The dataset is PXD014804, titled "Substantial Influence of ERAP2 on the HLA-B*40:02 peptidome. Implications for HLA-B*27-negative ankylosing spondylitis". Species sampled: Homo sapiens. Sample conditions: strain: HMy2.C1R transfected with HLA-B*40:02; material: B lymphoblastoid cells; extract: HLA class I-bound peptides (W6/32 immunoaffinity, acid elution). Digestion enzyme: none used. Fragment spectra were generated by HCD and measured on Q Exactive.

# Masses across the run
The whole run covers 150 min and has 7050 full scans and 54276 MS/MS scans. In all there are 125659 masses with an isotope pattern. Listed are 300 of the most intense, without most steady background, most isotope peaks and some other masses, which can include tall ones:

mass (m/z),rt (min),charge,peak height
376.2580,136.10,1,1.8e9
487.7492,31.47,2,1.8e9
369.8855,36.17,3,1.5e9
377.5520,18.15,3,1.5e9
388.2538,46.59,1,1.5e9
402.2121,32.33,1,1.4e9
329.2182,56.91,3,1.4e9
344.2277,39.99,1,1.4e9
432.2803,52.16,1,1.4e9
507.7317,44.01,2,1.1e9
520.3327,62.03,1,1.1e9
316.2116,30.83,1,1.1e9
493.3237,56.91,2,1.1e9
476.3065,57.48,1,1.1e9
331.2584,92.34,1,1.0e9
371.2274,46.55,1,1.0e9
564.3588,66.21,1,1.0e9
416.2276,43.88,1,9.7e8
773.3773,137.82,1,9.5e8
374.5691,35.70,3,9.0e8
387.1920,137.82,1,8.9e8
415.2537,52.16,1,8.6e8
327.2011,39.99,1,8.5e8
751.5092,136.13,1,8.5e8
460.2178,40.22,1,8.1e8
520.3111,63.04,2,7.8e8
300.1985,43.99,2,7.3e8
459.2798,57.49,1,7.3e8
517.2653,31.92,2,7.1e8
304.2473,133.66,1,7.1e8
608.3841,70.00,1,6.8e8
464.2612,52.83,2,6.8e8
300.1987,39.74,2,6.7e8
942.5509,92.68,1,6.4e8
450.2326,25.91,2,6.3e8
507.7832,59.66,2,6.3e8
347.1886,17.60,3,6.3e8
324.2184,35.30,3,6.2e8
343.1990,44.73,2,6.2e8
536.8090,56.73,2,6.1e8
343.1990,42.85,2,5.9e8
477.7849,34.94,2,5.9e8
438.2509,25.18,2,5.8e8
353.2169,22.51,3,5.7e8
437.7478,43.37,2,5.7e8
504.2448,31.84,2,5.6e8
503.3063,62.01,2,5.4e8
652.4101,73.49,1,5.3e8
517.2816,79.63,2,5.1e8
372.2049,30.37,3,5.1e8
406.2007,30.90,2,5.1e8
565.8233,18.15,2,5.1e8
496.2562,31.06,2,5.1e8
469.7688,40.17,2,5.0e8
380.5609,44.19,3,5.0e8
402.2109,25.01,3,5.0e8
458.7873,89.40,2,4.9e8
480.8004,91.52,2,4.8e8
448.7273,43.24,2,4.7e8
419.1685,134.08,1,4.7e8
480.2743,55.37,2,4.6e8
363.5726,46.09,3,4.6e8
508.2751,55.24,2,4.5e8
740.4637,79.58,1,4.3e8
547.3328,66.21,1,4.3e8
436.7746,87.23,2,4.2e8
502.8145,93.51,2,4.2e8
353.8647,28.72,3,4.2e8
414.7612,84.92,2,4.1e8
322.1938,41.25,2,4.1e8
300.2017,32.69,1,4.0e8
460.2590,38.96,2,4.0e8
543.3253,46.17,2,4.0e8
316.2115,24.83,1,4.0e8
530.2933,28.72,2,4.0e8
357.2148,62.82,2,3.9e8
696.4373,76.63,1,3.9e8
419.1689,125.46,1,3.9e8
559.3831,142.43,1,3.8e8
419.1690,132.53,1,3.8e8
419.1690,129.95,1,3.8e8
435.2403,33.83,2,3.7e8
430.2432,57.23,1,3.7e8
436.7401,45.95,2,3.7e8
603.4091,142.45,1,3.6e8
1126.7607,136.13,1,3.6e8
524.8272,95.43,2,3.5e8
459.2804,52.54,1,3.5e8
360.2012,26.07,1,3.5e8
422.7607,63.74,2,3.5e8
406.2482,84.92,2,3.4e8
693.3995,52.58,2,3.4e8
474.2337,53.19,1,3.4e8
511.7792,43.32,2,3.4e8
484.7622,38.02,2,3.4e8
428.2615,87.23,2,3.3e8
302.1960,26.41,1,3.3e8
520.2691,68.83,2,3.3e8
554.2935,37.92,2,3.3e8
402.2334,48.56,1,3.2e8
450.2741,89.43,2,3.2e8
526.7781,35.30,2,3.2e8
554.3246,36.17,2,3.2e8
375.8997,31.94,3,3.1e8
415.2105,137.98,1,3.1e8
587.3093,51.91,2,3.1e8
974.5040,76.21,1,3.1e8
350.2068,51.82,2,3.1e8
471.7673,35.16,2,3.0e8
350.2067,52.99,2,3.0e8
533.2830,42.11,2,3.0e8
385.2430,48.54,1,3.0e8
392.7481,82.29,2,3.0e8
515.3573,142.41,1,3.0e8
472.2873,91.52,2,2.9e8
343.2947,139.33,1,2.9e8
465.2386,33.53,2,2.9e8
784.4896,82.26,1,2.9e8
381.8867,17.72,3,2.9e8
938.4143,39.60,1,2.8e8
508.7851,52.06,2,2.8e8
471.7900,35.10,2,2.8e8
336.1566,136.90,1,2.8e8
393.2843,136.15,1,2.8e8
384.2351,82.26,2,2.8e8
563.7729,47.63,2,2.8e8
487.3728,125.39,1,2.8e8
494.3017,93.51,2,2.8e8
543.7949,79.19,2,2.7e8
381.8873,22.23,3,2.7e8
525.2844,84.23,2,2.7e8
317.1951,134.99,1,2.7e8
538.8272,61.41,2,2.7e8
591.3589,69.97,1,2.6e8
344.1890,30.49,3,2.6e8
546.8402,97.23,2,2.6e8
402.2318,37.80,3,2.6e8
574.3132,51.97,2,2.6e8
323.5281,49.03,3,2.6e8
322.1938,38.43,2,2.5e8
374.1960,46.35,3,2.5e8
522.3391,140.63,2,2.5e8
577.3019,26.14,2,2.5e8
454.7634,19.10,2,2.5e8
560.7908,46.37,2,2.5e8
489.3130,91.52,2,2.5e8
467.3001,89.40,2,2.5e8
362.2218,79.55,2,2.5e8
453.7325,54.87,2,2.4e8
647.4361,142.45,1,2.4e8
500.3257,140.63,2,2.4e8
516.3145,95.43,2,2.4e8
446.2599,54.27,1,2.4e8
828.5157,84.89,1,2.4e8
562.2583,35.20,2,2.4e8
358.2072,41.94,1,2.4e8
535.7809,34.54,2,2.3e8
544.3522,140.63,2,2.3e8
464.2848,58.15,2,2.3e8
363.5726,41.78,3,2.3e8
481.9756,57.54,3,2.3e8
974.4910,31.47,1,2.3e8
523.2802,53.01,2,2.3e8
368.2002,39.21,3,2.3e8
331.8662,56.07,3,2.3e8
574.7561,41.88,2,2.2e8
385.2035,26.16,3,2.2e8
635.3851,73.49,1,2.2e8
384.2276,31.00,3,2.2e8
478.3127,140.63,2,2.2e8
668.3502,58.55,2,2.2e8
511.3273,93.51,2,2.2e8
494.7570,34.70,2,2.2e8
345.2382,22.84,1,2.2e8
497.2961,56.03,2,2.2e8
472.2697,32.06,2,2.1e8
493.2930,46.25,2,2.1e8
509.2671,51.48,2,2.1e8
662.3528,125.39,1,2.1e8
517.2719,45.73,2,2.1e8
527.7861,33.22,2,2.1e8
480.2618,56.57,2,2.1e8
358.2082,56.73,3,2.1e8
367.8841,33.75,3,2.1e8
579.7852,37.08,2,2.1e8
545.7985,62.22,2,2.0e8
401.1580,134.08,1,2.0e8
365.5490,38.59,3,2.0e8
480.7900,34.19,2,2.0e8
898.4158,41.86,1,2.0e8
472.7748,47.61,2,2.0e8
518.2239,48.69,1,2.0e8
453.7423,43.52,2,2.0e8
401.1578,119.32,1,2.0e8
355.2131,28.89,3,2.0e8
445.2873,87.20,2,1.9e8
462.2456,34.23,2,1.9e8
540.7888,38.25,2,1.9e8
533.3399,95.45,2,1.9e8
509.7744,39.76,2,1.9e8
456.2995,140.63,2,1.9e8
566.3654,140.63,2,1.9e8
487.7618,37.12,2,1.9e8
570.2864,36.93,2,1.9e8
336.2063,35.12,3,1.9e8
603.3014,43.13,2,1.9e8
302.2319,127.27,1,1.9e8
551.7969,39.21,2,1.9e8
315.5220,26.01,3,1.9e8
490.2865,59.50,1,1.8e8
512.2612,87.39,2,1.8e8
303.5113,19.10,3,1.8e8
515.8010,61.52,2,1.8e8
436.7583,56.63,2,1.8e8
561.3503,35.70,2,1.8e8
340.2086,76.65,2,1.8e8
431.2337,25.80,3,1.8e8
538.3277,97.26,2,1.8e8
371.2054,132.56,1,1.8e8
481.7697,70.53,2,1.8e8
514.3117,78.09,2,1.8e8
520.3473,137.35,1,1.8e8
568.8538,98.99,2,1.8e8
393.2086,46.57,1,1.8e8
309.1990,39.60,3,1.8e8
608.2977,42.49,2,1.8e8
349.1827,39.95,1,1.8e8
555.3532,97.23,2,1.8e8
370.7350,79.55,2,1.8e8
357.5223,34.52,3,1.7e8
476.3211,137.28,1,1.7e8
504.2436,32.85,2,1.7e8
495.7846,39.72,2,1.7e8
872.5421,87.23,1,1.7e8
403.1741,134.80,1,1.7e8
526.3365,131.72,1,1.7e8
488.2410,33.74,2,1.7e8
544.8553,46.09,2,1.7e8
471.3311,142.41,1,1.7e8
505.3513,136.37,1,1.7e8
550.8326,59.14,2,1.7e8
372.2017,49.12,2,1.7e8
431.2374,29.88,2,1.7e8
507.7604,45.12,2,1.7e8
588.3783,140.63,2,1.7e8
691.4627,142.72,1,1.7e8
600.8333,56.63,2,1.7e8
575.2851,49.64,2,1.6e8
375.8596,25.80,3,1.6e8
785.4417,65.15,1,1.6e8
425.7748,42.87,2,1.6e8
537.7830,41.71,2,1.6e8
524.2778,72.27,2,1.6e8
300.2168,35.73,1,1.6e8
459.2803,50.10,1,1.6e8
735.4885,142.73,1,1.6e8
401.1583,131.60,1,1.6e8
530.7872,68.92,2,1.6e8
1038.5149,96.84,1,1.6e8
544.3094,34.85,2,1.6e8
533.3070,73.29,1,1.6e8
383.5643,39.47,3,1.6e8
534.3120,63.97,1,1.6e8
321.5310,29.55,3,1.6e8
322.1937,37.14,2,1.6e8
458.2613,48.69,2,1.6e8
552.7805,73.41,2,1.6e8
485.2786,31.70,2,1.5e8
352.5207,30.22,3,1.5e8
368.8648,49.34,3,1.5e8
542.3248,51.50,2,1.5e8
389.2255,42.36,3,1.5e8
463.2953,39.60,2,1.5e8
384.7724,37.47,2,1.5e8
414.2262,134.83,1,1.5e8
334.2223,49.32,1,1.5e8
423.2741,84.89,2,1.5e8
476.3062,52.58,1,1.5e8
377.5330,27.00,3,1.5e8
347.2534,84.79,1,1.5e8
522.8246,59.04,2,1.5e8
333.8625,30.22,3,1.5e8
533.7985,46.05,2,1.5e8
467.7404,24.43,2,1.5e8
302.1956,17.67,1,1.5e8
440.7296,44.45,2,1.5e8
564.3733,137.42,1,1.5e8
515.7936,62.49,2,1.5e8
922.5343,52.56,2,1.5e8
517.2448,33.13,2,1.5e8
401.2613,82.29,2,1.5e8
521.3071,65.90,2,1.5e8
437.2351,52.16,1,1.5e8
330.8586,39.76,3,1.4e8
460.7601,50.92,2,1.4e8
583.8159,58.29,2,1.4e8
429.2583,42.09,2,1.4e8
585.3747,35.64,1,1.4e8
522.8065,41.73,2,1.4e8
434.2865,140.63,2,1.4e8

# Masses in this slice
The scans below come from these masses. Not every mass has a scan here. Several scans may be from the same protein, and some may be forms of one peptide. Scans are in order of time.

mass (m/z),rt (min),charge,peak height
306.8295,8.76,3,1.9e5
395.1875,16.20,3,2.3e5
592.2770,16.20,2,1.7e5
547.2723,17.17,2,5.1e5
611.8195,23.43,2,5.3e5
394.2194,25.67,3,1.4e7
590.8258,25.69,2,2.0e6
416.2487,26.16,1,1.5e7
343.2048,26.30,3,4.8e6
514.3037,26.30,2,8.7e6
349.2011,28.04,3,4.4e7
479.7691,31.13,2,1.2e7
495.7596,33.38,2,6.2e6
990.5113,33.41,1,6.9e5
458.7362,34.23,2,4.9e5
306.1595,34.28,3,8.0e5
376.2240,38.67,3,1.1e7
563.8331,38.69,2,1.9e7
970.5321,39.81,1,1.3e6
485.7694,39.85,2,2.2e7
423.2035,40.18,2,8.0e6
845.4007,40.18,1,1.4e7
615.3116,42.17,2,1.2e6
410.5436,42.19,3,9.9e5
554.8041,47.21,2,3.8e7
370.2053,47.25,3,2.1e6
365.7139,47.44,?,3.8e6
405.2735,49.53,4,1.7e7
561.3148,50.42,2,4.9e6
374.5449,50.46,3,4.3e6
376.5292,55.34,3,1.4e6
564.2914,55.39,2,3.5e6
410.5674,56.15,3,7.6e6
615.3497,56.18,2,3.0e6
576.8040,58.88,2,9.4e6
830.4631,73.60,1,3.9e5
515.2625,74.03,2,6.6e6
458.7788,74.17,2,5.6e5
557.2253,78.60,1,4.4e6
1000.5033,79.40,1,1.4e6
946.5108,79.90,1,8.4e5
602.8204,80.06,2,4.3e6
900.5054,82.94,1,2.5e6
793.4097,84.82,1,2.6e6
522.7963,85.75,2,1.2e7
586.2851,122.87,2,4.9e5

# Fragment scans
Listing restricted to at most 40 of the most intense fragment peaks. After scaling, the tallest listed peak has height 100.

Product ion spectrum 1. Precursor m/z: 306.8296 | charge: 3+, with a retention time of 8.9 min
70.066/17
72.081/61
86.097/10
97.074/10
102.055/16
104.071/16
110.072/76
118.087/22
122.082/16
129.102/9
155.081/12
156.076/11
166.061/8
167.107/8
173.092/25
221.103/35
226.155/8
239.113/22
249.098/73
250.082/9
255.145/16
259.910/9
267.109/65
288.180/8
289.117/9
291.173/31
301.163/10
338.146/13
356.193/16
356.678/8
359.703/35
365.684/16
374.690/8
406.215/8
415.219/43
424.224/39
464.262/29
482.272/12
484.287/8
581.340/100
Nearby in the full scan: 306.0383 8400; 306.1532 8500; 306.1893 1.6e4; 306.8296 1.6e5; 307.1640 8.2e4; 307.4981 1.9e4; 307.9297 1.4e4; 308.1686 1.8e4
Annotated peaks: 118.087 = y1 | 581.340 = y5 | 291.173 = y5 2+ | 359.703 = y6 2+ | 424.224 = y7 2+ | 338.146 = b3 | 415.219 = y7-H2O 2+ | 173.092 = a2 | 72.081 = imm(V) | 102.055 = imm(E) | 110.072 = imm(H)
Possible sequences:
1. AEHYTAKV (prob. 40%)
Source protein: Single-pass membrane and coiled-coil domain-containing protein 1 (SMCO1, Q147U7), if the peptide is right

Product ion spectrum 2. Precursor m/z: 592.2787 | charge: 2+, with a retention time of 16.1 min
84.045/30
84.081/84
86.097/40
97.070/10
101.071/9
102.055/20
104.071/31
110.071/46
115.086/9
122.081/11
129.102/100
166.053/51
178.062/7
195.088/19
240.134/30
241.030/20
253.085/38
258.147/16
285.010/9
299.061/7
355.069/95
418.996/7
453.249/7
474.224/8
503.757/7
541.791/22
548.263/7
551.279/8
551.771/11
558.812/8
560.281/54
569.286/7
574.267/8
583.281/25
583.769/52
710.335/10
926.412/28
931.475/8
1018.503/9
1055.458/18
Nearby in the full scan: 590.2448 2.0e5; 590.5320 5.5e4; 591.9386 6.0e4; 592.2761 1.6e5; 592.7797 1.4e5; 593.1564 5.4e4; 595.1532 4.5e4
Annotated peaks: 166.053 = y1 | 253.085 = y2 | 710.335 = y6 | 926.412 = y8 | 1055.458 = y9 | 258.147 = b2 | 474.224 = b4 | 931.475 = b8 | 1018.503 = b9 | 240.134 = b2-H2O | 560.281 = parent-CH4SO 2+ | 583.281 = parent-H2O 2+ | 583.769 = parent-NH3 2+ | 84.045 = imm(E-H2O) | 84.081 = imm(K-NH3) | 86.097 = imm(L/I) | 102.055 = imm(E)
Possible sequences:
1. KETDSKELSM[Oxidation] (prob. 99%)
Source protein: E3 SUMO-protein ligase ZBED1 (ZBED1, O96006)

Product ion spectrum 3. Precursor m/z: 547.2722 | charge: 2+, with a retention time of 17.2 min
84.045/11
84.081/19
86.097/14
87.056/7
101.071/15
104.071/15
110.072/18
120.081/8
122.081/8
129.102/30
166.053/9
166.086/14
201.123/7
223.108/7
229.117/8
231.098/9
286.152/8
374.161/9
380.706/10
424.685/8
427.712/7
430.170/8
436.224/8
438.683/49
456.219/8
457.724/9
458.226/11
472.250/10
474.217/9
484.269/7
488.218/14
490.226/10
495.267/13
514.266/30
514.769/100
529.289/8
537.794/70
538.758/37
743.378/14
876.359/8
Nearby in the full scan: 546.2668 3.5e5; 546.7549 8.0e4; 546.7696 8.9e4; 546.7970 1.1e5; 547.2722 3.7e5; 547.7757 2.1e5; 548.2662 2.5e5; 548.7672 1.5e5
Annotated peaks: 166.086 = y1 | 223.108 = y2 | 286.152 = b2 | 743.378 = b6 | 436.224 = b7 2+ | 427.712 = b7-NH3 2+ | 456.219 = b8-NH3 2+ | 538.758 = parent-NH3 2+ | 84.045 = imm(E-H2O) | 84.081 = imm(K-NH3) | 87.056 = imm(N) | 101.071 = imm(Q) | 120.081 = imm(F)
Possible sequences:
1. REKNTNQGF (prob. 99%)
Source protein: Uncharacterized protein C19orf44 (C19orf44, Q9H6X5)

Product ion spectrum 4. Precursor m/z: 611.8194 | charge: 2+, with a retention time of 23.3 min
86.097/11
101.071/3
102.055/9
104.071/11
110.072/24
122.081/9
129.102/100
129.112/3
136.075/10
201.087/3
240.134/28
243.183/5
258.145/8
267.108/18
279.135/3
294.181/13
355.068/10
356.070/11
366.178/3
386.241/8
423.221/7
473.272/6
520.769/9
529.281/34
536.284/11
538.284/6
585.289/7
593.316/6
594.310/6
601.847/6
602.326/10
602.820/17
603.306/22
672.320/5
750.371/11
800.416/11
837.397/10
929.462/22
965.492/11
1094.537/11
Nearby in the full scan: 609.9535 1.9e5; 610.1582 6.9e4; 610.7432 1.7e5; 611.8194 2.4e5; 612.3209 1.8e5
Annotated peaks: 294.181 = y2 | 423.221 = y3 | 750.371 = y6 | 837.397 = y7 | 965.492 = y8 | 1094.537 = y9 | 258.145 = b2 | 386.241 = b3 | 473.272 = b4 | 800.416 = b7 | 929.462 = b8 | 529.281 = b9 2+ | 240.134 = b2-H2O | 520.769 = b9-NH3 2+ | 602.820 = parent-H2O 2+ | 603.306 = parent-NH3 2+ | 585.289 = internal PTEEK | 102.055 = imm(E)
Possible sequences:
1. KEKSPTEEKF (prob. 99%)
Source protein: Phosphatidylinositol 4,5-bisphosphate 3-kinase catalytic subunit gamma isoform (PIK3CG, P48736)

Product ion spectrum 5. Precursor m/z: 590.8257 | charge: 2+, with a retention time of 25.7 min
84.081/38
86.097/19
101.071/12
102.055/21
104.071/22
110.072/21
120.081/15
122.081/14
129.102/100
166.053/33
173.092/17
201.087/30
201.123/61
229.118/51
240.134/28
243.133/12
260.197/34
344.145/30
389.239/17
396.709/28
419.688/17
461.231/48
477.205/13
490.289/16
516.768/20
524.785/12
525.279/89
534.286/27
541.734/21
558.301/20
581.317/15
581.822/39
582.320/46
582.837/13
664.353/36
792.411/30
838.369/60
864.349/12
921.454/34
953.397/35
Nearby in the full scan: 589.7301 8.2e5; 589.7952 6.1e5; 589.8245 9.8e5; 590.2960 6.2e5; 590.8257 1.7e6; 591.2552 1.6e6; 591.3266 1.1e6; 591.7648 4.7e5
Annotated peaks: 260.197 = y2 | 389.239 = y3 | 664.353 = b6 | 792.411 = b7 | 396.709 = b7 2+ | 921.454 = b8 | 461.231 = b8 2+ | 525.279 = b9 2+ | 516.768 = b9-NH3 2+ | 581.822 = parent-H2O 2+ | 84.081 = imm(K-NH3) | 86.097 = imm(L/I) | 101.071 = imm(Q) | 102.055 = imm(E) | 110.072 = imm(H) | 582.320 = parent-H2O 2+ isotope
Possible sequences:
1. REALGHQEKL (prob. 90%)
Source protein: mRNA export factor GLE1 (GLE1, Q53GS7)

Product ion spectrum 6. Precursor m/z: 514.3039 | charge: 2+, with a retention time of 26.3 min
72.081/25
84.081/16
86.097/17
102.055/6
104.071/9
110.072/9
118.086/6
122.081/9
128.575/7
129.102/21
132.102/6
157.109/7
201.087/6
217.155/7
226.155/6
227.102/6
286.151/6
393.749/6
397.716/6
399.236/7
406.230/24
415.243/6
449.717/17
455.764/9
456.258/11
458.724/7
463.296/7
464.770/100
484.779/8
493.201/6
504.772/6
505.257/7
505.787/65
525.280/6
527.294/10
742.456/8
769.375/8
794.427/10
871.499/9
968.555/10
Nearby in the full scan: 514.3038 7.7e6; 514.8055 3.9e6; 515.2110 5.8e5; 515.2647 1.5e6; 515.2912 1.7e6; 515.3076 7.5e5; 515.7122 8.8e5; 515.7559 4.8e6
Annotated peaks: 118.086 = y1 | 217.155 = y2 | 742.456 = y6 | 871.499 = y7 | 286.151 = b2 | 399.236 = b3 | 527.294 = b4 | 406.230 = b6 2+ | 455.764 = b7 2+ | 794.427 = b6-NH3 | 397.716 = b6-NH3 2+ | 505.787 = parent-NH3 2+ | 72.081 = imm(V) | 86.097 = imm(L/I) | 102.055 = imm(E)
Possible sequences:
1. REIQQRVV (prob. 99%)
Source protein: Transmembrane protein 161A (TMEM161A, Q9NX61)

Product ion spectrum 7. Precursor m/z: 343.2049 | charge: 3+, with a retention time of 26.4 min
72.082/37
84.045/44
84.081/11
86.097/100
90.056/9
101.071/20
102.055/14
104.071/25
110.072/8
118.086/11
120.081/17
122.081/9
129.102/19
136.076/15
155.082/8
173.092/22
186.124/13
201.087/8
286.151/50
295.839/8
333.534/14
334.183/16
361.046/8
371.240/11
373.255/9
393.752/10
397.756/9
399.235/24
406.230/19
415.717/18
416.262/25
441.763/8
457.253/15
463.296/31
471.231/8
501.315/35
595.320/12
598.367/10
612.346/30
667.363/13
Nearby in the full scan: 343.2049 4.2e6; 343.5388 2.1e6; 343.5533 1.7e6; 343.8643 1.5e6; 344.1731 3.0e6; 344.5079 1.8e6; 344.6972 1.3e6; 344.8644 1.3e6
The same neutral mass as scan 6, in a different charge state and at about the same time. The peaks in common include scan 6's b2, b3, b6 2+ and y1.
Annotated peaks: 118.086 = y1 | 373.255 = y3 | 501.315 = y4 | 286.151 = b2 | 399.235 = b3 | 406.230 = b6 2+ | 612.346 = y5-NH3 | 371.240 = a3 | 72.082 = imm(V) | 84.045 = imm(E-H2O) | 86.097 = imm(L/I) | 101.071 = imm(Q) | 102.055 = imm(E)
Possible sequences:
1. REIQQRVV (prob. 99%)
Source protein: Transmembrane protein 161A (TMEM161A, Q9NX61)

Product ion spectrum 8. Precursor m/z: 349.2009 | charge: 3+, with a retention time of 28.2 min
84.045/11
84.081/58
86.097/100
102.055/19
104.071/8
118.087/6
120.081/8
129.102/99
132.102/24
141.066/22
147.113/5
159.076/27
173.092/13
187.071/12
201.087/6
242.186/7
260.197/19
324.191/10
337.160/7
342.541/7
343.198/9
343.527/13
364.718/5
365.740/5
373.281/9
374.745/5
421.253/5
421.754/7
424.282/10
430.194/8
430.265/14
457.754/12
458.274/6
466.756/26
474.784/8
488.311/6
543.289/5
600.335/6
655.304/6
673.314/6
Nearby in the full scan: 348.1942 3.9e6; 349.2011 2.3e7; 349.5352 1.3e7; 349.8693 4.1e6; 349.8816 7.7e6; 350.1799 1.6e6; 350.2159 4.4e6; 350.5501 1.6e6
Annotated peaks: 132.102 = y1 | 260.197 = y2 | 373.281 = y3 | 488.311 = y4 | 430.265 = y7 2+ | 187.071 = b2 | 430.194 = b4 | 673.314 = b6 | 337.160 = b6 2+ | 457.754 = b8 2+ | 242.186 = y2-H2O | 421.754 = y7-NH3 2+ | 655.304 = b6-H2O | 159.076 = a2 | 343.198 = parent-H2O 3+ | 343.527 = parent-NH3 3+ | 84.045 = imm(E-H2O) | 84.081 = imm(K-NH3) | 86.097 = imm(L/I) | 102.055 = imm(E)
Possible sequences:
1. GEKDKDLKL (prob. 99%)
Source protein: DENN domain-containing protein 5B (DENND5B, Q6ZUT9)

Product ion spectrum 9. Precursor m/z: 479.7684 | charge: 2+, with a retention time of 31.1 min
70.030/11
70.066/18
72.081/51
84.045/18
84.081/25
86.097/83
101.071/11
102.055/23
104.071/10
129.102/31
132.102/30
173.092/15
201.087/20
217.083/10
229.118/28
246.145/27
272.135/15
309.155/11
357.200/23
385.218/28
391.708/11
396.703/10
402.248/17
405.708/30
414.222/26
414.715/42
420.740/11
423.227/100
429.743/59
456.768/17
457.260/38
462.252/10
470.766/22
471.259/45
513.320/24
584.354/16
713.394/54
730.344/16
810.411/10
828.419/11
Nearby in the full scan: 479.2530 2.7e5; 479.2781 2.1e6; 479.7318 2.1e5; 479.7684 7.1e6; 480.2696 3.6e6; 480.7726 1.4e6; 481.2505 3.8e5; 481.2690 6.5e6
Annotated peaks: 132.102 = y1 | 246.145 = y2 | 272.135 = b2 | 385.218 = b3 | 584.354 = b5 | 713.394 = b6 | 357.200 = b6 2+ | 414.222 = b7 2+ | 229.118 = y2-NH3 | 810.411 = b7-NH3 | 405.708 = b7-NH3 2+ | 470.766 = parent-H2O 2+ | 471.259 = parent-NH3 2+ | 173.092 = internal AE-CO | 201.087 = internal AE | 84.045 = imm(E-H2O) | 84.081 = imm(K-NH3) | 86.097 = imm(L/I) | 102.055 = imm(E)
Possible sequences:
1. RDLKAENL (prob. 99%)
Source protein: Serine/threonine-protein kinase SIK2 (SIK2, Q9H0K1) (or a close relative)

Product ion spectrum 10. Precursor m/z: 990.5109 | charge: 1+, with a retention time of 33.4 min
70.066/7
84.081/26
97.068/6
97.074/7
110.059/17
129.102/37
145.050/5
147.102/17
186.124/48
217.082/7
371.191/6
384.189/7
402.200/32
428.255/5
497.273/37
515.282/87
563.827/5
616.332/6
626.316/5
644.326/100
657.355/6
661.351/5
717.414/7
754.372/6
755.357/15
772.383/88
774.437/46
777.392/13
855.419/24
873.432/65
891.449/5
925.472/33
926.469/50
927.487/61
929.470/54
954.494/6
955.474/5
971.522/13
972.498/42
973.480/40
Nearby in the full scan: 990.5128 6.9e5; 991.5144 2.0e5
Annotated peaks: 717.414 = y6 | 774.437 = y7 | 217.082 = b2 | 402.200 = b4 | 515.282 = b5 | 644.326 = b6 | 772.383 = b7 | 873.432 = b8 | 384.189 = b4-H2O | 497.273 = b5-H2O | 626.316 = b6-H2O | 754.372 = b7-H2O | 755.357 = b7-NH3 | 855.419 = b8-H2O | 616.332 = a6 | 972.498 = parent-H2O | 973.480 = parent-NH3 | 186.124 = internal GK | 371.191 = internal LEQ | 84.081 = imm(K-NH3)
Possible sequences:
1. SEGKLEQTV (prob. 99%)
Source protein: Peroxynitrite isomerase THAP4 (THAP4, Q8WY91)

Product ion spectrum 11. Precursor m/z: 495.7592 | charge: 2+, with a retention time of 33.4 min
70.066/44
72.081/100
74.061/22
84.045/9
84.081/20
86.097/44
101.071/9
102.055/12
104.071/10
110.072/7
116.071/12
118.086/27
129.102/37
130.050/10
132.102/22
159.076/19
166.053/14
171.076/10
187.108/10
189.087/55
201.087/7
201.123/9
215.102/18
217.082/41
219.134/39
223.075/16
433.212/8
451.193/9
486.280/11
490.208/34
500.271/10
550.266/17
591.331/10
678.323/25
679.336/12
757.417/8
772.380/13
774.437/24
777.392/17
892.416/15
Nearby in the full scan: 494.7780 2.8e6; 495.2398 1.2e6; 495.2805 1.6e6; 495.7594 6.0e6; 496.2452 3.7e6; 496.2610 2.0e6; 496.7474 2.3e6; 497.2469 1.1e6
Same neutral mass as scan 10, at another charge and at about the same time. The peaks in common include that scan's b2, b7 and y7.
Annotated peaks: 118.086 = y1 | 219.134 = y2 | 774.437 = y7 | 217.082 = b2 | 772.380 = b7 | 201.123 = y2-H2O | 757.417 = y7-NH3 | 189.087 = a2 | 72.081 = imm(V) | 74.061 = imm(T) | 84.045 = imm(E-H2O) | 84.081 = imm(K-NH3) | 86.097 = imm(L/I) | 101.071 = imm(Q) | 102.055 = imm(E)
Possible sequences:
1. SEGKLEQTV (prob. 85%)
Source protein: Peroxynitrite isomerase THAP4 (THAP4, Q8WY91)

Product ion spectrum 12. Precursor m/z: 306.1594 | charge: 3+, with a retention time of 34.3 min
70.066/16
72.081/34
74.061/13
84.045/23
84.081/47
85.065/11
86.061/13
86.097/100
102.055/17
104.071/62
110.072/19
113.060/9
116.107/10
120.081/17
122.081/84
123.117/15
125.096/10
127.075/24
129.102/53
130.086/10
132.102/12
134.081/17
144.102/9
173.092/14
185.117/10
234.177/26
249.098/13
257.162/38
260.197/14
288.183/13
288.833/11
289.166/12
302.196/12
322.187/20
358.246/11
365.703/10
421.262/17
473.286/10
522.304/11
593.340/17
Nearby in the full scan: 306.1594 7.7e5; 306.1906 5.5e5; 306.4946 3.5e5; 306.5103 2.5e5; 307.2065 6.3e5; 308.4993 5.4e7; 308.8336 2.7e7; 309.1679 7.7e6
Annotated peaks: 322.187 = y2 | 522.304 = y4 | 593.340 = y5 | 365.703 = y6 2+ | 72.081 = imm(V) | 74.061 = imm(T) | 84.045 = imm(E-H2O) | 102.055 = imm(E) | 110.072 = imm(H) | 120.081 = imm(F)
Possible sequences:
1. GEHATVRF (prob. 99%)
Source protein: Tubulin-specific chaperone E (TBCE, Q15813)

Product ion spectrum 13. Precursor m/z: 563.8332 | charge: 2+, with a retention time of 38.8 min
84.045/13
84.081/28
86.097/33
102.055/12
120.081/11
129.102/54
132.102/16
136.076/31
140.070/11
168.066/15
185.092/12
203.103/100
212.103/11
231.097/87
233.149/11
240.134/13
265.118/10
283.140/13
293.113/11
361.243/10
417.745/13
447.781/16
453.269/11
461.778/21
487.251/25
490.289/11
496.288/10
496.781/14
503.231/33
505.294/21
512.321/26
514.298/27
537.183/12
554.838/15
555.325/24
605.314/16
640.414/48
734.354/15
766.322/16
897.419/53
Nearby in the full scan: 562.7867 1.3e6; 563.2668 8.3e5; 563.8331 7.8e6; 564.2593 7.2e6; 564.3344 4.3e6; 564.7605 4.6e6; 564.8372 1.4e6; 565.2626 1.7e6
Annotated peaks: 487.251 = y5 | 512.321 = b4 | 640.414 = b5 | 461.778 = b8 2+ | 505.294 = b9 2+ | 417.745 = b7-NH3 2+ | 496.288 = b9-H2O 2+ | 496.781 = b9-NH3 2+ | 555.325 = parent-NH3 2+ | 283.140 = internal PNA | 84.045 = imm(E-H2O) | 84.081 = imm(K-NH3) | 86.097 = imm(L/I) | 102.055 = imm(E)
Possible sequences:
1. RELLKPNASV (prob. 90%)
Source protein: 26S proteasome regulatory subunit 6B (PSMC4, P43686)
Likely interfering peptide: TEYEDEKTL (2+, m/z 564.26): 132.102 = y1 | 231.097 = b2 | 233.149 = y2 | 361.243 = y3 | 490.289 = y4 | 605.314 = y5 | 734.354 = y6 | 897.419 = y7

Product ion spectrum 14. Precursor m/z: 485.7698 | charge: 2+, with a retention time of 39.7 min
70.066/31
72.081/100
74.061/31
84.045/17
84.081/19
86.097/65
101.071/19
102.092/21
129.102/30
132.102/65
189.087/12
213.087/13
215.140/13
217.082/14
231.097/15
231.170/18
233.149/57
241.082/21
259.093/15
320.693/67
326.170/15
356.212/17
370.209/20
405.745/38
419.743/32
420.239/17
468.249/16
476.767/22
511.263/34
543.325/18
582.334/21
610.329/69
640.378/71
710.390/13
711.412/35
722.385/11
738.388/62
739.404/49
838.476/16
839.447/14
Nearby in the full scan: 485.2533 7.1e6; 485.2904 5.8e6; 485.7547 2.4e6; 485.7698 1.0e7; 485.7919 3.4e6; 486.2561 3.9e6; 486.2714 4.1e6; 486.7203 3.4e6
Annotated peaks: 132.102 = y1 | 233.149 = y2 | 511.263 = b5 | 610.329 = b6 | 738.388 = b7 | 215.140 = y2-H2O | 582.334 = a6 | 710.390 = a7 | 476.767 = parent-H2O 2+ | 70.066 = imm(P) | 72.081 = imm(V) | 74.061 = imm(T) | 84.045 = imm(E-H2O) | 86.097 = imm(L/I) | 101.071 = imm(Q)
Possible sequences:
1. REPAGVQTL (prob. 99%)
Source protein: Transmembrane channel-like protein 8 (TMC8, Q8IU68)

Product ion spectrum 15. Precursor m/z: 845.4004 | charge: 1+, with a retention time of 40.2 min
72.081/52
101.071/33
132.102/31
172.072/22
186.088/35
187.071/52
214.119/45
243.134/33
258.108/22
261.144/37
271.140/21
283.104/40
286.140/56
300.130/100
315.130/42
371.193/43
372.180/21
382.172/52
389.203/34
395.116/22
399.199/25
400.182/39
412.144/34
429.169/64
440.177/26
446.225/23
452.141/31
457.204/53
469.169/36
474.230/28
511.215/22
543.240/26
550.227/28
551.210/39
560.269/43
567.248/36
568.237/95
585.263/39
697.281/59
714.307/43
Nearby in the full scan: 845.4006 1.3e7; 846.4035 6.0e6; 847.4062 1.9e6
Annotated peaks: 132.102 = y1 | 261.144 = y2 | 389.203 = y3 | 446.225 = y4 | 560.269 = y5 | 187.071 = b2 | 286.140 = b3 | 400.182 = b4 | 457.204 = b5 | 585.263 = b6 | 714.307 = b7 | 243.134 = y2-H2O | 371.193 = y3-H2O | 543.240 = y5-NH3 | 382.172 = b4-H2O | 440.177 = b5-NH3 | 567.248 = b6-H2O | 568.237 = b6-NH3 | 697.281 = b7-NH3 | 172.072 = internal NG | 186.088 = internal GQ | 214.119 = internal VN | 258.108 = internal QE | 271.140 = internal VNG | 300.130 = internal NGQ | 315.130 = internal GQE | 399.199 = internal VNGQ | 72.081 = imm(V) | 101.071 = imm(Q)
Possible sequences:
1. GEVNGQEL (prob. 99%)
Source protein: Peroxynitrite isomerase THAP4 (THAP4, Q8WY91)

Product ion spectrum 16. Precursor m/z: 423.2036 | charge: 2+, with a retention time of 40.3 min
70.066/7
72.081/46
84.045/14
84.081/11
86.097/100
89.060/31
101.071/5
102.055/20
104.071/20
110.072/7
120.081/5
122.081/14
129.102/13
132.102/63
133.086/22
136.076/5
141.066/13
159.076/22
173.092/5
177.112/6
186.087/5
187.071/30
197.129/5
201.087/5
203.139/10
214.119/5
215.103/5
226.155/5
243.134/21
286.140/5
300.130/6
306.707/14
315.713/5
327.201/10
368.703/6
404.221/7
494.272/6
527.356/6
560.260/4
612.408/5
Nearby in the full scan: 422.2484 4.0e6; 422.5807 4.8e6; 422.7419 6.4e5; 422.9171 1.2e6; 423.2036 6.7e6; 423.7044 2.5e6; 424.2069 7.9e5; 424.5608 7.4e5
The same neutral mass as scan 15, at another charge and at about the same time. The peaks in common include that scan's b2, b3, y1 and y5.
Annotated peaks: 132.102 = y1 | 560.260 = y5 | 187.071 = b2 | 286.140 = b3 | 243.134 = y2-H2O | 159.076 = a2 | 186.087 = internal GQ | 214.119 = internal VN | 300.130 = internal NGQ | 72.081 = imm(V) | 84.045 = imm(E-H2O) | 86.097 = imm(L/I) | 101.071 = imm(Q) | 102.055 = imm(E)
Possible sequences:
1. GEVNGQEL (prob. 75%)
Source protein: Peroxynitrite isomerase THAP4 (THAP4, Q8WY91), if the peptide is right

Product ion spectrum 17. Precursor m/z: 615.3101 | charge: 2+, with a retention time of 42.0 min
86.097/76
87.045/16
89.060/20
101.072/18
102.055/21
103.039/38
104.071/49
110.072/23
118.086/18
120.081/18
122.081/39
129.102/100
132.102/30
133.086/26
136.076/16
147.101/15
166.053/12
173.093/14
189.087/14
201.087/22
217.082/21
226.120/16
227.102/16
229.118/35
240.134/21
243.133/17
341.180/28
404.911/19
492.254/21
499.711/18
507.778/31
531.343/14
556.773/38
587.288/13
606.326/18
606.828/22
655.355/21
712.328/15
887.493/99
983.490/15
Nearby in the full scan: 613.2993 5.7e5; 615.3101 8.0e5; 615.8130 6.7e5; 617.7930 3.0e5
Annotated peaks: 118.086 = y1 | 712.328 = y6 | 655.355 = b5 | 983.490 = b8 | 492.254 = b8 2+ | 556.773 = b9 2+ | 229.118 = y2-H2O | 240.134 = b2-H2O | 86.097 = imm(L/I) | 101.072 = imm(Q) | 102.055 = imm(E) | 110.072 = imm(H) | 120.081 = imm(F)
Possible sequences:
1. KEFLHAQEEV (prob. 90%)
Source protein: 26S proteasome regulatory subunit 6B (PSMC4, P43686)

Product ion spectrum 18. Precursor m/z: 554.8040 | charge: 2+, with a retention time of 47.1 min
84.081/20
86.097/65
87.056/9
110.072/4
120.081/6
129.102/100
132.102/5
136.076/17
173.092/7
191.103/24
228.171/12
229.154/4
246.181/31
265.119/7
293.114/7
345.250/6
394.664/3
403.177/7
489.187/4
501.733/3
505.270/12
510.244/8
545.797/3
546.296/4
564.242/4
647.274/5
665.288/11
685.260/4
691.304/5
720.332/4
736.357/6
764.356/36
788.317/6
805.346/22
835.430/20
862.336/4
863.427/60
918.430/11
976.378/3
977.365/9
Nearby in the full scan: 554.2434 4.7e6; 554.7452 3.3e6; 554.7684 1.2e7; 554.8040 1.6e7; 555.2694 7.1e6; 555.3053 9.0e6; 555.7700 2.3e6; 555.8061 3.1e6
Annotated peaks: 246.181 = y2 | 345.250 = y3 | 564.242 = b4 | 665.288 = b5 | 764.356 = b6 | 863.427 = b7 | 228.171 = y2-H2O | 229.154 = y2-NH3 | 647.274 = b5-H2O | 736.357 = a6 | 835.430 = a7 | 545.797 = parent-H2O 2+ | 546.296 = parent-NH3 2+ | 84.081 = imm(K-NH3) | 136.076 = imm(Y)
Possible sequences:
1. RDYETVVKV (prob. 99%)
Source protein: Serine/threonine-protein phosphatase 5 (PPP5C, P53041)

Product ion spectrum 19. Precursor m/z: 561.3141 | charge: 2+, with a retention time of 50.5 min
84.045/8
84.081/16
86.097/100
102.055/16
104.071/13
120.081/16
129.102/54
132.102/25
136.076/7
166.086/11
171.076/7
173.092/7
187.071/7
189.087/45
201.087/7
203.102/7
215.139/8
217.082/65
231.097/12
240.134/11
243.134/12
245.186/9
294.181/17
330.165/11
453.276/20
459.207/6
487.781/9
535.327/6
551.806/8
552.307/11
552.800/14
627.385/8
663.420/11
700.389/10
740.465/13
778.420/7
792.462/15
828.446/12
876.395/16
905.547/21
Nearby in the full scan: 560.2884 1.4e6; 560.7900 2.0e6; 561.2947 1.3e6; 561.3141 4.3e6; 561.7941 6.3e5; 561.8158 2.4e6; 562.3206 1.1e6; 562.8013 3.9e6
Annotated peaks: 166.086 = y1 | 294.181 = y2 | 535.327 = y4 | 663.420 = y5 | 792.462 = y6 | 905.547 = y7 | 453.276 = y7 2+ | 217.082 = b2 | 330.165 = b3 | 459.207 = b4 | 700.389 = b6 | 828.446 = b7 | 189.087 = a2 | 552.307 = parent-H2O 2+ | 552.800 = parent-NH3 2+ | 215.139 = internal EL-CO | 243.134 = internal EL | 84.045 = imm(E-H2O) | 84.081 = imm(K-NH3) | 86.097 = imm(L/I) | 102.055 = imm(E) | 120.081 = imm(F)
Possible sequences:
1. SELEKIQKF (prob. 99%)
Source protein: Uncharacterized protein C5orf34 (C5orf34, Q96MH7)

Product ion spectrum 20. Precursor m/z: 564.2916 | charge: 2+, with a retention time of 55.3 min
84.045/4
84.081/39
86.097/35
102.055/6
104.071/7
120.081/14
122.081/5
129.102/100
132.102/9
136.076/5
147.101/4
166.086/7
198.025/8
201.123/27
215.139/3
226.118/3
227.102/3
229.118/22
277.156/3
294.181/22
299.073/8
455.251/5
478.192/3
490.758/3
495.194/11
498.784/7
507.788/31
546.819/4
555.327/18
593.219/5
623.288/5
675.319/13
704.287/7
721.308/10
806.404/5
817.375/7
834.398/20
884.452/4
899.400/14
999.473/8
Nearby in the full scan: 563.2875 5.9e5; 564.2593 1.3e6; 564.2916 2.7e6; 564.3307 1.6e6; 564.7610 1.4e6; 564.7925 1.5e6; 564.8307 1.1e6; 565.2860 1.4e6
Annotated peaks: 166.086 = y1 | 294.181 = y2 | 884.452 = y7 | 999.473 = y8 | 721.308 = b6 | 834.398 = b7 | 277.156 = y2-NH3 | 226.118 = b2-H2O | 227.102 = b2-NH3 | 704.287 = b6-NH3 | 817.375 = b7-NH3 | 806.404 = a7 | 478.192 = internal YENA | 84.045 = imm(E-H2O) | 84.081 = imm(K-NH3) | 86.097 = imm(L/I) | 102.055 = imm(E) | 120.081 = imm(F) | 136.076 = imm(Y)
Possible sequences:
1. KDYENAIKF (prob. 99%)
Source protein: Serine/threonine-protein phosphatase 5 (PPP5C, P53041)

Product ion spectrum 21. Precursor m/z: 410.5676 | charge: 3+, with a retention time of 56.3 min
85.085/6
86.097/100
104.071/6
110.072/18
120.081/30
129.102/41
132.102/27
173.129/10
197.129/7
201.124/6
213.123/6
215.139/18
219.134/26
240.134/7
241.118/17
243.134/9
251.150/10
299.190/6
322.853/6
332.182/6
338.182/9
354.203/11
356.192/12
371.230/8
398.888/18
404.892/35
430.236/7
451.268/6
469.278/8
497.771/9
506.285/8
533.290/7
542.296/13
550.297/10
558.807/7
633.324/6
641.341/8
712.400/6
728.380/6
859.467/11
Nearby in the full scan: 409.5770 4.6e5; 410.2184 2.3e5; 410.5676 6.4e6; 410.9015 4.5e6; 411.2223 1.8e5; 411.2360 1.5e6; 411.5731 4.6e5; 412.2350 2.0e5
Annotated peaks: 132.102 = y1 | 219.134 = y2 | 356.192 = y3 | 469.278 = y4 | 299.190 = y5 2+ | 712.400 = y6 | 859.467 = y7 | 430.236 = y7 2+ | 371.230 = b3 | 633.324 = b5 | 506.285 = b8 2+ | 201.124 = y2-H2O | 338.182 = y3-H2O | 451.268 = y4-H2O | 542.296 = y9-H2O 2+ | 240.134 = b2-H2O | 241.118 = b2-NH3 | 354.203 = b3-NH3 | 497.771 = b8-NH3 2+ | 404.892 = parent-NH3 3+ | 215.139 = internal EI-CO | 243.134 = internal EI | 251.150 = internal IH | 86.097 = imm(L/I) | 110.072 = imm(H) | 120.081 = imm(F)
Possible sequences:
1. KEIFDKIHSL (prob. 99%)
Source protein: mRNA export factor GLE1 (GLE1, Q53GS7)

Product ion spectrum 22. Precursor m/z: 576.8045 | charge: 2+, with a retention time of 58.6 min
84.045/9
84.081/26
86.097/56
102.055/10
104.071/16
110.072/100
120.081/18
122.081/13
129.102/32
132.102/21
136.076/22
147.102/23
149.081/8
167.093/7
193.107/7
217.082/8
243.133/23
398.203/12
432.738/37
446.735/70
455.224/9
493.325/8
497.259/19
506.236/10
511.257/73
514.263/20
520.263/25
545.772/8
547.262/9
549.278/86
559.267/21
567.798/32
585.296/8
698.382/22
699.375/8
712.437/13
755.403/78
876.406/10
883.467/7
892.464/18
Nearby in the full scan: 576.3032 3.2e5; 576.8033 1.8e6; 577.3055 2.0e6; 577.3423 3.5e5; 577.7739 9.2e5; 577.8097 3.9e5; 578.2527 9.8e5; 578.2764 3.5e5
Annotated peaks: 132.102 = y1 | 398.203 = y3 | 455.224 = y4 | 514.263 = b4 | 585.296 = b5 | 698.382 = b6 | 755.403 = b7 | 892.464 = b8 | 446.735 = b8 2+ | 511.257 = b9 2+ | 243.133 = y2-H2O | 567.798 = parent-H2O 2+ | 84.045 = imm(E-H2O) | 86.097 = imm(L/I) | 102.055 = imm(E) | 110.072 = imm(H)
Possible sequences:
1. RELDALGHEL (prob. 99%)
Source protein: BH3-interacting domain death agonist (BID, P55957)

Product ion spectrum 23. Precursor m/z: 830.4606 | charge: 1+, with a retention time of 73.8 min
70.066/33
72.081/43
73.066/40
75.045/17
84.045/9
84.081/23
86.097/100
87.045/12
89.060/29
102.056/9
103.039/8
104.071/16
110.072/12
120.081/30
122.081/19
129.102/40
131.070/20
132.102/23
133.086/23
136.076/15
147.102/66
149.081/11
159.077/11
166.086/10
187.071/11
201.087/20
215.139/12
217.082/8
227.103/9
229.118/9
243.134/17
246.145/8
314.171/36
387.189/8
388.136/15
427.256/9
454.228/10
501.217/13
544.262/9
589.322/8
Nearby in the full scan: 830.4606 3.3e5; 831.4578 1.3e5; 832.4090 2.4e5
Annotated peaks: 132.102 = y1 | 246.145 = y2 | 201.087 = b2 | 314.171 = b3 | 427.256 = b4 | 387.189 = y4-NH3 | 84.045 = imm(E-H2O) | 86.097 = imm(L/I) | 102.056 = imm(E)
Possible sequences:
1. AELISANL (prob. 80%)
2. AELLSANI (prob. 10%)
These differ only by I and L, which have the same mass.
Source protein: Nuclear receptor coactivator 3 (NCOA3, Q9Y6Q9) (or a close relative)

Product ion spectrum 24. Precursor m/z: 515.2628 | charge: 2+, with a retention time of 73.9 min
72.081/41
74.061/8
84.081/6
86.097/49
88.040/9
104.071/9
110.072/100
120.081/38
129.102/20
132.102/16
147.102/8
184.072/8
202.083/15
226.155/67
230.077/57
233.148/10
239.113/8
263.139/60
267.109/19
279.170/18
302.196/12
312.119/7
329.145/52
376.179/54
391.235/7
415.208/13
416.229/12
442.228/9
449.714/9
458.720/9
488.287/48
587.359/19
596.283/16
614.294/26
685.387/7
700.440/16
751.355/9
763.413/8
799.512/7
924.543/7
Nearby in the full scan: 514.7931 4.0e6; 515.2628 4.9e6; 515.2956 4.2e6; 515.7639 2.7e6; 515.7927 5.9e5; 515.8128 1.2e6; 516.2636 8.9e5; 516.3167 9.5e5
Annotated peaks: 132.102 = y1 | 279.170 = y2 | 416.229 = y3 | 763.413 = y6 | 267.109 = b2 | 614.294 = b5 | 751.355 = b6 | 376.179 = b6 2+ | 449.714 = b7 2+ | 596.283 = b5-H2O | 239.113 = a2 | 72.081 = imm(V) | 74.061 = imm(T) | 86.097 = imm(L/I) | 110.072 = imm(H) | 120.081 = imm(F)
Possible sequences:
1. HEFTVHFL (prob. 98%)
Source protein: Uncharacterized protein C5orf34 (C5orf34, Q96MH7)

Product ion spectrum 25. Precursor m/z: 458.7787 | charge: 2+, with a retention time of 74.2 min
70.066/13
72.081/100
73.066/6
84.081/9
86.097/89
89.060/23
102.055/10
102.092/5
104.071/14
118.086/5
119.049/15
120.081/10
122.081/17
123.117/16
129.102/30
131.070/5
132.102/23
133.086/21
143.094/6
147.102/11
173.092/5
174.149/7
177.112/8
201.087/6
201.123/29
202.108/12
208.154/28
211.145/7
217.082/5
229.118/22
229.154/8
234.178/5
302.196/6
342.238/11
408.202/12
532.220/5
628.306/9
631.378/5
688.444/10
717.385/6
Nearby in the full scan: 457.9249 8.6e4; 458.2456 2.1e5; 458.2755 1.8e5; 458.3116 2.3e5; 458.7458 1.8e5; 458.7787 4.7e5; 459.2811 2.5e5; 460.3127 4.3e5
Annotated peaks: 132.102 = y1 | 342.238 = y3 | 688.444 = y6 | 229.118 = b2 | 201.123 = a2 | 173.092 = internal EA-CO | 201.087 = internal EA | 211.145 = internal PI | 70.066 = imm(P) | 72.081 = imm(V) | 84.081 = imm(K-NH3) | 86.097 = imm(L/I) | 102.055 = imm(E) | 120.081 = imm(F)
Possible sequences:
1. VEAFKPIL (prob. 80%)
Source protein: Proteasome assembly chaperone 1 (PSMG1, O95456), if the peptide is right

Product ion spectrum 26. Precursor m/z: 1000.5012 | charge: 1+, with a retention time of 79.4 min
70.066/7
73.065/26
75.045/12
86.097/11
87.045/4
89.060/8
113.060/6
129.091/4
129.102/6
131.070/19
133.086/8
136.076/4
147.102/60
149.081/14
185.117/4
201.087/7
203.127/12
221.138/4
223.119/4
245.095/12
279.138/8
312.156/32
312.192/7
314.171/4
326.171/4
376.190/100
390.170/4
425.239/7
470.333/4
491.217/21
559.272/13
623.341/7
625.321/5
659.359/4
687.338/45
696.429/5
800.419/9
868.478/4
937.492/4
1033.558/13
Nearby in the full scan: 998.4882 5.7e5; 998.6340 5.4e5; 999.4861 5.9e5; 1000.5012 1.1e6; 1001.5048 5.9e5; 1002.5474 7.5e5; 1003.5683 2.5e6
Annotated peaks: 279.138 = y2 | 376.190 = y3 | 491.217 = y4 | 687.338 = y6 | 800.419 = y7 | 201.087 = b2 | 314.171 = b3 | 625.321 = b6 | 312.192 = y3-CH4SO | 623.341 = y6-CH4SO | 245.095 = internal PM[Oxidation] | 312.156 = internal PVD | 425.239 = internal LPVD | 70.066 = imm(P) | 86.097 = imm(L/I)
Possible sequences:
1. AELPVDPM[Oxidation]L (prob. 99%)
Source protein: Pre-mRNA-splicing factor ATP-dependent RNA helicase DHX16 (DHX16, O60231)

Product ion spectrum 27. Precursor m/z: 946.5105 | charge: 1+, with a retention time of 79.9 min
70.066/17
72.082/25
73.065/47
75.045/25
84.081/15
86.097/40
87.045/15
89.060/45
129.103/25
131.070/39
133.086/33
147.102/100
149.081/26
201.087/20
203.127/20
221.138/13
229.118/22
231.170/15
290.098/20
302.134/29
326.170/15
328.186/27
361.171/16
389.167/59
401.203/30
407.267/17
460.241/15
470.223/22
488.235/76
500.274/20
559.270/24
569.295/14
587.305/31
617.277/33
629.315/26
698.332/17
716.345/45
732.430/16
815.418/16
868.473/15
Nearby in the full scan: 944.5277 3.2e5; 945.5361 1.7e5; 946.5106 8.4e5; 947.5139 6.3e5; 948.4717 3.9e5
Annotated peaks: 231.170 = y2 | 201.087 = b2 | 401.203 = b4 | 488.235 = b5 | 587.305 = b6 | 716.345 = b7 | 815.418 = b8 | 470.223 = b5-H2O | 569.295 = b6-H2O | 698.332 = b7-H2O | 460.241 = a5 | 328.186 = internal VEV | 72.082 = imm(V) | 86.097 = imm(L/I)
Possible sequences:
1. AEVTSVEVL (prob. 99%)
Source protein: Putative protein ZNF815 (ZNF815P, A8K554)

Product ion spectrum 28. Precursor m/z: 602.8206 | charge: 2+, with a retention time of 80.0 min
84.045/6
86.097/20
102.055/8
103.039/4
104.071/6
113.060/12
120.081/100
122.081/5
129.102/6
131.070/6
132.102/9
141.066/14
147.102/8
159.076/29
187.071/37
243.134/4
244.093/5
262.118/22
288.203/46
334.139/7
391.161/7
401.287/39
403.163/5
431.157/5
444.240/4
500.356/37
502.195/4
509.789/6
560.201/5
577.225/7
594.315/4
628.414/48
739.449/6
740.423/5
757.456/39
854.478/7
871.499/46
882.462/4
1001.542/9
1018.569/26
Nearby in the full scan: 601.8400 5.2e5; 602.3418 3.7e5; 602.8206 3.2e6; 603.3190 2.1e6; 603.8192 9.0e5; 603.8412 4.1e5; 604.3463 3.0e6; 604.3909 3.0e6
Annotated peaks: 132.102 = y1 | 288.203 = y2 | 401.287 = y3 | 500.356 = y4 | 628.414 = y5 | 757.456 = y6 | 871.499 = y7 | 1018.569 = y8 | 509.789 = y8 2+ | 187.071 = b2 | 334.139 = b3 | 577.225 = b5 | 739.449 = y6-H2O | 740.423 = y6-NH3 | 854.478 = y7-NH3 | 1001.542 = y8-NH3 | 431.157 = b4-NH3 | 560.201 = b5-NH3 | 159.076 = a2 | 244.093 = internal NE | 262.118 = internal FN | 391.161 = internal EFN | 84.045 = imm(E-H2O) | 86.097 = imm(L/I) | 102.055 = imm(E) | 120.081 = imm(F)
Possible sequences:
1. GEFNEQVLRL (prob. 99%)
Source protein: Serine/threonine-protein kinase SIK2 (SIK2, Q9H0K1)

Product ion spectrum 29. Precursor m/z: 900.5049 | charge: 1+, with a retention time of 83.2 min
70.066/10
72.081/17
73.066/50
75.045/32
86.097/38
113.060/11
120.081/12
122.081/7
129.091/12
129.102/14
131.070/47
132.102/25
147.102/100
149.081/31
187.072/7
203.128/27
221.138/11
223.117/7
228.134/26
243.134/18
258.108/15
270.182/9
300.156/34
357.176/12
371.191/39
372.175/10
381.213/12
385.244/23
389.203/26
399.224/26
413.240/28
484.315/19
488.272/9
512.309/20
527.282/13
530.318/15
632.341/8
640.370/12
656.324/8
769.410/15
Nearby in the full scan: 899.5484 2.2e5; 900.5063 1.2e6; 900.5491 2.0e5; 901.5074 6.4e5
Annotated peaks: 132.102 = y1 | 389.203 = y3 | 488.272 = y4 | 243.134 = b2 | 300.156 = b3 | 413.240 = b4 | 512.309 = b5 | 640.370 = b6 | 769.410 = b7 | 371.191 = y3-H2O | 385.244 = a4 | 484.315 = a5 | 270.182 = internal GLV | 357.176 = internal VQE | 399.224 = internal EGLV | 72.081 = imm(V) | 86.097 = imm(L/I)
Possible sequences:
1. LEGLVQEL (prob. 95%)
Source protein: Signal transducer and activator of transcription 5A (STAT5A, P42229) (or a close relative)

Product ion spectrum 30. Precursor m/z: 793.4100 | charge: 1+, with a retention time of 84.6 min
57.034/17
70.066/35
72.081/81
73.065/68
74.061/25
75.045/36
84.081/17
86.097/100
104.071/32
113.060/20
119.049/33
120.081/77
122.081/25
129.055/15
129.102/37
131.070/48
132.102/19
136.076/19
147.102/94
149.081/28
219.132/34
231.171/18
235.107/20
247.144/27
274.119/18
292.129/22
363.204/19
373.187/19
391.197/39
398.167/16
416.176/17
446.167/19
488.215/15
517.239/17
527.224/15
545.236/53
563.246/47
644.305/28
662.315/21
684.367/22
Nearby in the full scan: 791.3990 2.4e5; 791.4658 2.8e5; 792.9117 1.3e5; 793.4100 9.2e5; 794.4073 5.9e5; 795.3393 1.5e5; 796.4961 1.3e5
Annotated peaks: 132.102 = y1 | 231.171 = y2 | 416.176 = b5 | 563.246 = b6 | 662.315 = b7 | 398.167 = b5-H2O | 545.236 = b6-H2O | 644.305 = b7-H2O | 274.119 = internal GSF-H2O | 292.129 = internal GSF | 391.197 = internal VGSF | 72.081 = imm(V) | 86.097 = imm(L/I) | 120.081 = imm(F)
Possible sequences:
1. GDVGSFVL (prob. 90%)
Source protein: 2-hydroxyacyl-CoA lyase 2 (ILVBL, A1L0T0)

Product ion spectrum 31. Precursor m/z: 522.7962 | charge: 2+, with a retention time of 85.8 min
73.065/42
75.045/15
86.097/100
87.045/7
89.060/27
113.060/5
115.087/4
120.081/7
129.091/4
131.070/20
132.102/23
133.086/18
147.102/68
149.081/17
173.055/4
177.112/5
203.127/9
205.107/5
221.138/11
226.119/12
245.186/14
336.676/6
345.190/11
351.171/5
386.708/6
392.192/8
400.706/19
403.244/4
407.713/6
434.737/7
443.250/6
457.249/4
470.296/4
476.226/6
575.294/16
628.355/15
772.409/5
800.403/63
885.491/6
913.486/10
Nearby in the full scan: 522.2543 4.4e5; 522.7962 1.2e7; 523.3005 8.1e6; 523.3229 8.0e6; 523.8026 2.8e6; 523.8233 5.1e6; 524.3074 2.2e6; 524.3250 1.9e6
Annotated peaks: 132.102 = y1 | 245.186 = y2 | 470.296 = y4 | 173.055 = b2 | 476.226 = b4 | 575.294 = b5 | 336.676 = b6 2+ | 800.403 = b7 | 400.706 = b7 2+ | 913.486 = b8 | 457.249 = b8 2+ | 392.192 = b7-NH3 2+ | 772.409 = a7 | 885.491 = a8 | 226.119 = internal PQ | 403.244 = internal FRV | 86.097 = imm(L/I) | 120.081 = imm(F)
Possible sequences:
1. GDFRVPQIL (prob. 99%)
Source protein: Lathosterol oxidase (SC5D, O75845)

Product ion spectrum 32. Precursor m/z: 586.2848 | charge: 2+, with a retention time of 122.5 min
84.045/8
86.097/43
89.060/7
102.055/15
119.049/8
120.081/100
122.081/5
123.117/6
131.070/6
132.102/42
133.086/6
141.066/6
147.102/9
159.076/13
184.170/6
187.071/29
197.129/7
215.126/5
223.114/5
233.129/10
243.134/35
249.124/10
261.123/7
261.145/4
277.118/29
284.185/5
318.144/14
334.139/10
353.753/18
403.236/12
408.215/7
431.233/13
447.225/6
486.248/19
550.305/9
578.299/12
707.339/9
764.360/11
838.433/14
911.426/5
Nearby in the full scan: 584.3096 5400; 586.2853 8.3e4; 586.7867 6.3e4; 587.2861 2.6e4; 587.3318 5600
Annotated peaks: 132.102 = y1 | 261.145 = y2 | 408.215 = y3 | 838.433 = y7 | 187.071 = b2 | 334.139 = b3 | 764.360 = b7 | 911.426 = b8 | 243.134 = y2-H2O | 159.076 = a2 | 233.129 = internal PY-CO | 249.124 = internal EF-CO | 261.123 = internal PY | 277.118 = internal EF | 318.144 = internal PYG | 447.225 = internal GLFE | 578.299 = internal PYGLF | 707.339 = internal PYGLFE | 84.045 = imm(E-H2O) | 86.097 = imm(L/I) | 102.055 = imm(E) | 120.081 = imm(F)
Possible sequences:
1. GEFPYGLFEL (prob. 98%)
Source protein: Lathosterol oxidase (SC5D, O75845)

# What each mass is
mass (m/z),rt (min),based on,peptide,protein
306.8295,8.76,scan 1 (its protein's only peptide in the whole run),AEHYTAKV (only a guess),"SMCO1, if the peptide is right (rests on one peptide)"
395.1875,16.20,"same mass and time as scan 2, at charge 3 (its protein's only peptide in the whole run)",KETDSKELSM[Oxidation],ZBED1 (rests on one peptide)
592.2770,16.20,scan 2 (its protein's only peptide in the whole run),KETDSKELSM[Oxidation],ZBED1 (rests on one peptide)
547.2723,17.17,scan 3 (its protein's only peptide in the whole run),REKNTNQGF,C19orf44 (rests on one peptide)
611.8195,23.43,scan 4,KEKSPTEEKF,PIK3CG
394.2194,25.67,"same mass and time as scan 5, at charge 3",REALGHQEKL,GLE1
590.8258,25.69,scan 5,REALGHQEKL,GLE1
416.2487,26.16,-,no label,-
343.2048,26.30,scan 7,REIQQRVV,TMEM161A
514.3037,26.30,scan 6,REIQQRVV,TMEM161A
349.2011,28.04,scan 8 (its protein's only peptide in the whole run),GEKDKDLKL,DENND5B (rests on one peptide)
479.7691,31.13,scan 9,RDLKAENL,SIK2 (or a close relative)
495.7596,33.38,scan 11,SEGKLEQTV,THAP4
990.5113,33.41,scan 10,SEGKLEQTV,THAP4
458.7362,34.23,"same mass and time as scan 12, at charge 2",GEHATVRF,TBCE
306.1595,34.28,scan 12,GEHATVRF,TBCE
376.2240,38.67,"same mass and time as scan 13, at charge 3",RELLKPNASV,PSMC4
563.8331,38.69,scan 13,RELLKPNASV,PSMC4
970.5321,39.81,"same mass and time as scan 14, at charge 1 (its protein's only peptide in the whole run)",REPAGVQTL,TMC8 (rests on one peptide)
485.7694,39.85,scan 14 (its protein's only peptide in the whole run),REPAGVQTL,TMC8 (rests on one peptide)
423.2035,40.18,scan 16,GEVNGQEL (uncertain),"THAP4, if the peptide is right"
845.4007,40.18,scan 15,GEVNGQEL,THAP4
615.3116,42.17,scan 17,KEFLHAQEEV,PSMC4
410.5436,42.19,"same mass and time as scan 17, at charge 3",KEFLHAQEEV,PSMC4
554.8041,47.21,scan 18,RDYETVVKV,PPP5C
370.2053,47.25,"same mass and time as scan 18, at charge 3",RDYETVVKV,PPP5C
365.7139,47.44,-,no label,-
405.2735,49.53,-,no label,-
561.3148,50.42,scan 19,SELEKIQKF,C5orf34
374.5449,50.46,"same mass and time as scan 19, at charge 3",SELEKIQKF,C5orf34
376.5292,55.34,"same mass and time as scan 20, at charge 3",KDYENAIKF,PPP5C
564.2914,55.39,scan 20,KDYENAIKF,PPP5C
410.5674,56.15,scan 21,KEIFDKIHSL,GLE1
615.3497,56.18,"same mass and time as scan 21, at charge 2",KEIFDKIHSL,GLE1
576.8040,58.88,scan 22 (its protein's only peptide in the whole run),RELDALGHEL,BID (rests on one peptide)
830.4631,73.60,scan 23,AELISANL (I or L uncertain),NCOA3 (or a close relative)
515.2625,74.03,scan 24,HEFTVHFL,C5orf34
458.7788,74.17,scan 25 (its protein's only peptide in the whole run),VEAFKPIL (uncertain),"PSMG1, if the peptide is right (rests on one peptide)"
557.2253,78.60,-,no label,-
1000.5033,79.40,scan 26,AELPVDPM[Oxidation]L,DHX16
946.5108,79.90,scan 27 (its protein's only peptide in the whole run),AEVTSVEVL,ZNF815P (rests on one peptide)
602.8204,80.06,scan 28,GEFNEQVLRL,SIK2
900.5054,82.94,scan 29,LEGLVQEL,STAT5A (or a close relative)
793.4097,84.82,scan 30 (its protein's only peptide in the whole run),GDVGSFVL,ILVBL (rests on one peptide)
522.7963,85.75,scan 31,GDFRVPQIL,SC5D
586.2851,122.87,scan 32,GEFPYGLFEL,SC5D

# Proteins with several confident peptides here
- Scans 5 and 21: 2 peptides of mRNA export factor GLE1 (GLE1, Q53GS7). These scans cover residues 196-205 and 442-451 of its 698 residues.
- Scans 9 and 28: 2 peptides of Serine/threonine-protein kinase SIK2 (SIK2, Q9H0K1). These scans cover residues 141-148 and 294-303 of its 926 residues. 1 of the peptides could also come from a close relative.
- Scans 10, 11 and 15: 2 peptides of Peroxynitrite isomerase THAP4 (THAP4, Q8WY91). These scans cover residues 511-518 and 547-555 of its 577 residues. Scan 16 may belong here too.
- Scans 13 and 17: 2 peptides of 26S proteasome regulatory subunit 6B (PSMC4, P43686). These scans cover residues 70-79 and 121-130 of its 418 residues.
- Scans 18 and 20: 2 peptides of Serine/threonine-protein phosphatase 5 (PPP5C, P53041). These scans cover residues 42-50 and 117-125 of its 499 residues.
- Scans 19 and 24: 2 peptides of Uncharacterized protein C5orf34 (C5orf34, Q96MH7). These scans cover residues 141-148 and 564-572 of its 638 residues.
- Scans 31 and 32: 2 peptides of Lathosterol oxidase (SC5D, O75845). These scans cover residues 110-119 and 211-219 of its 299 residues.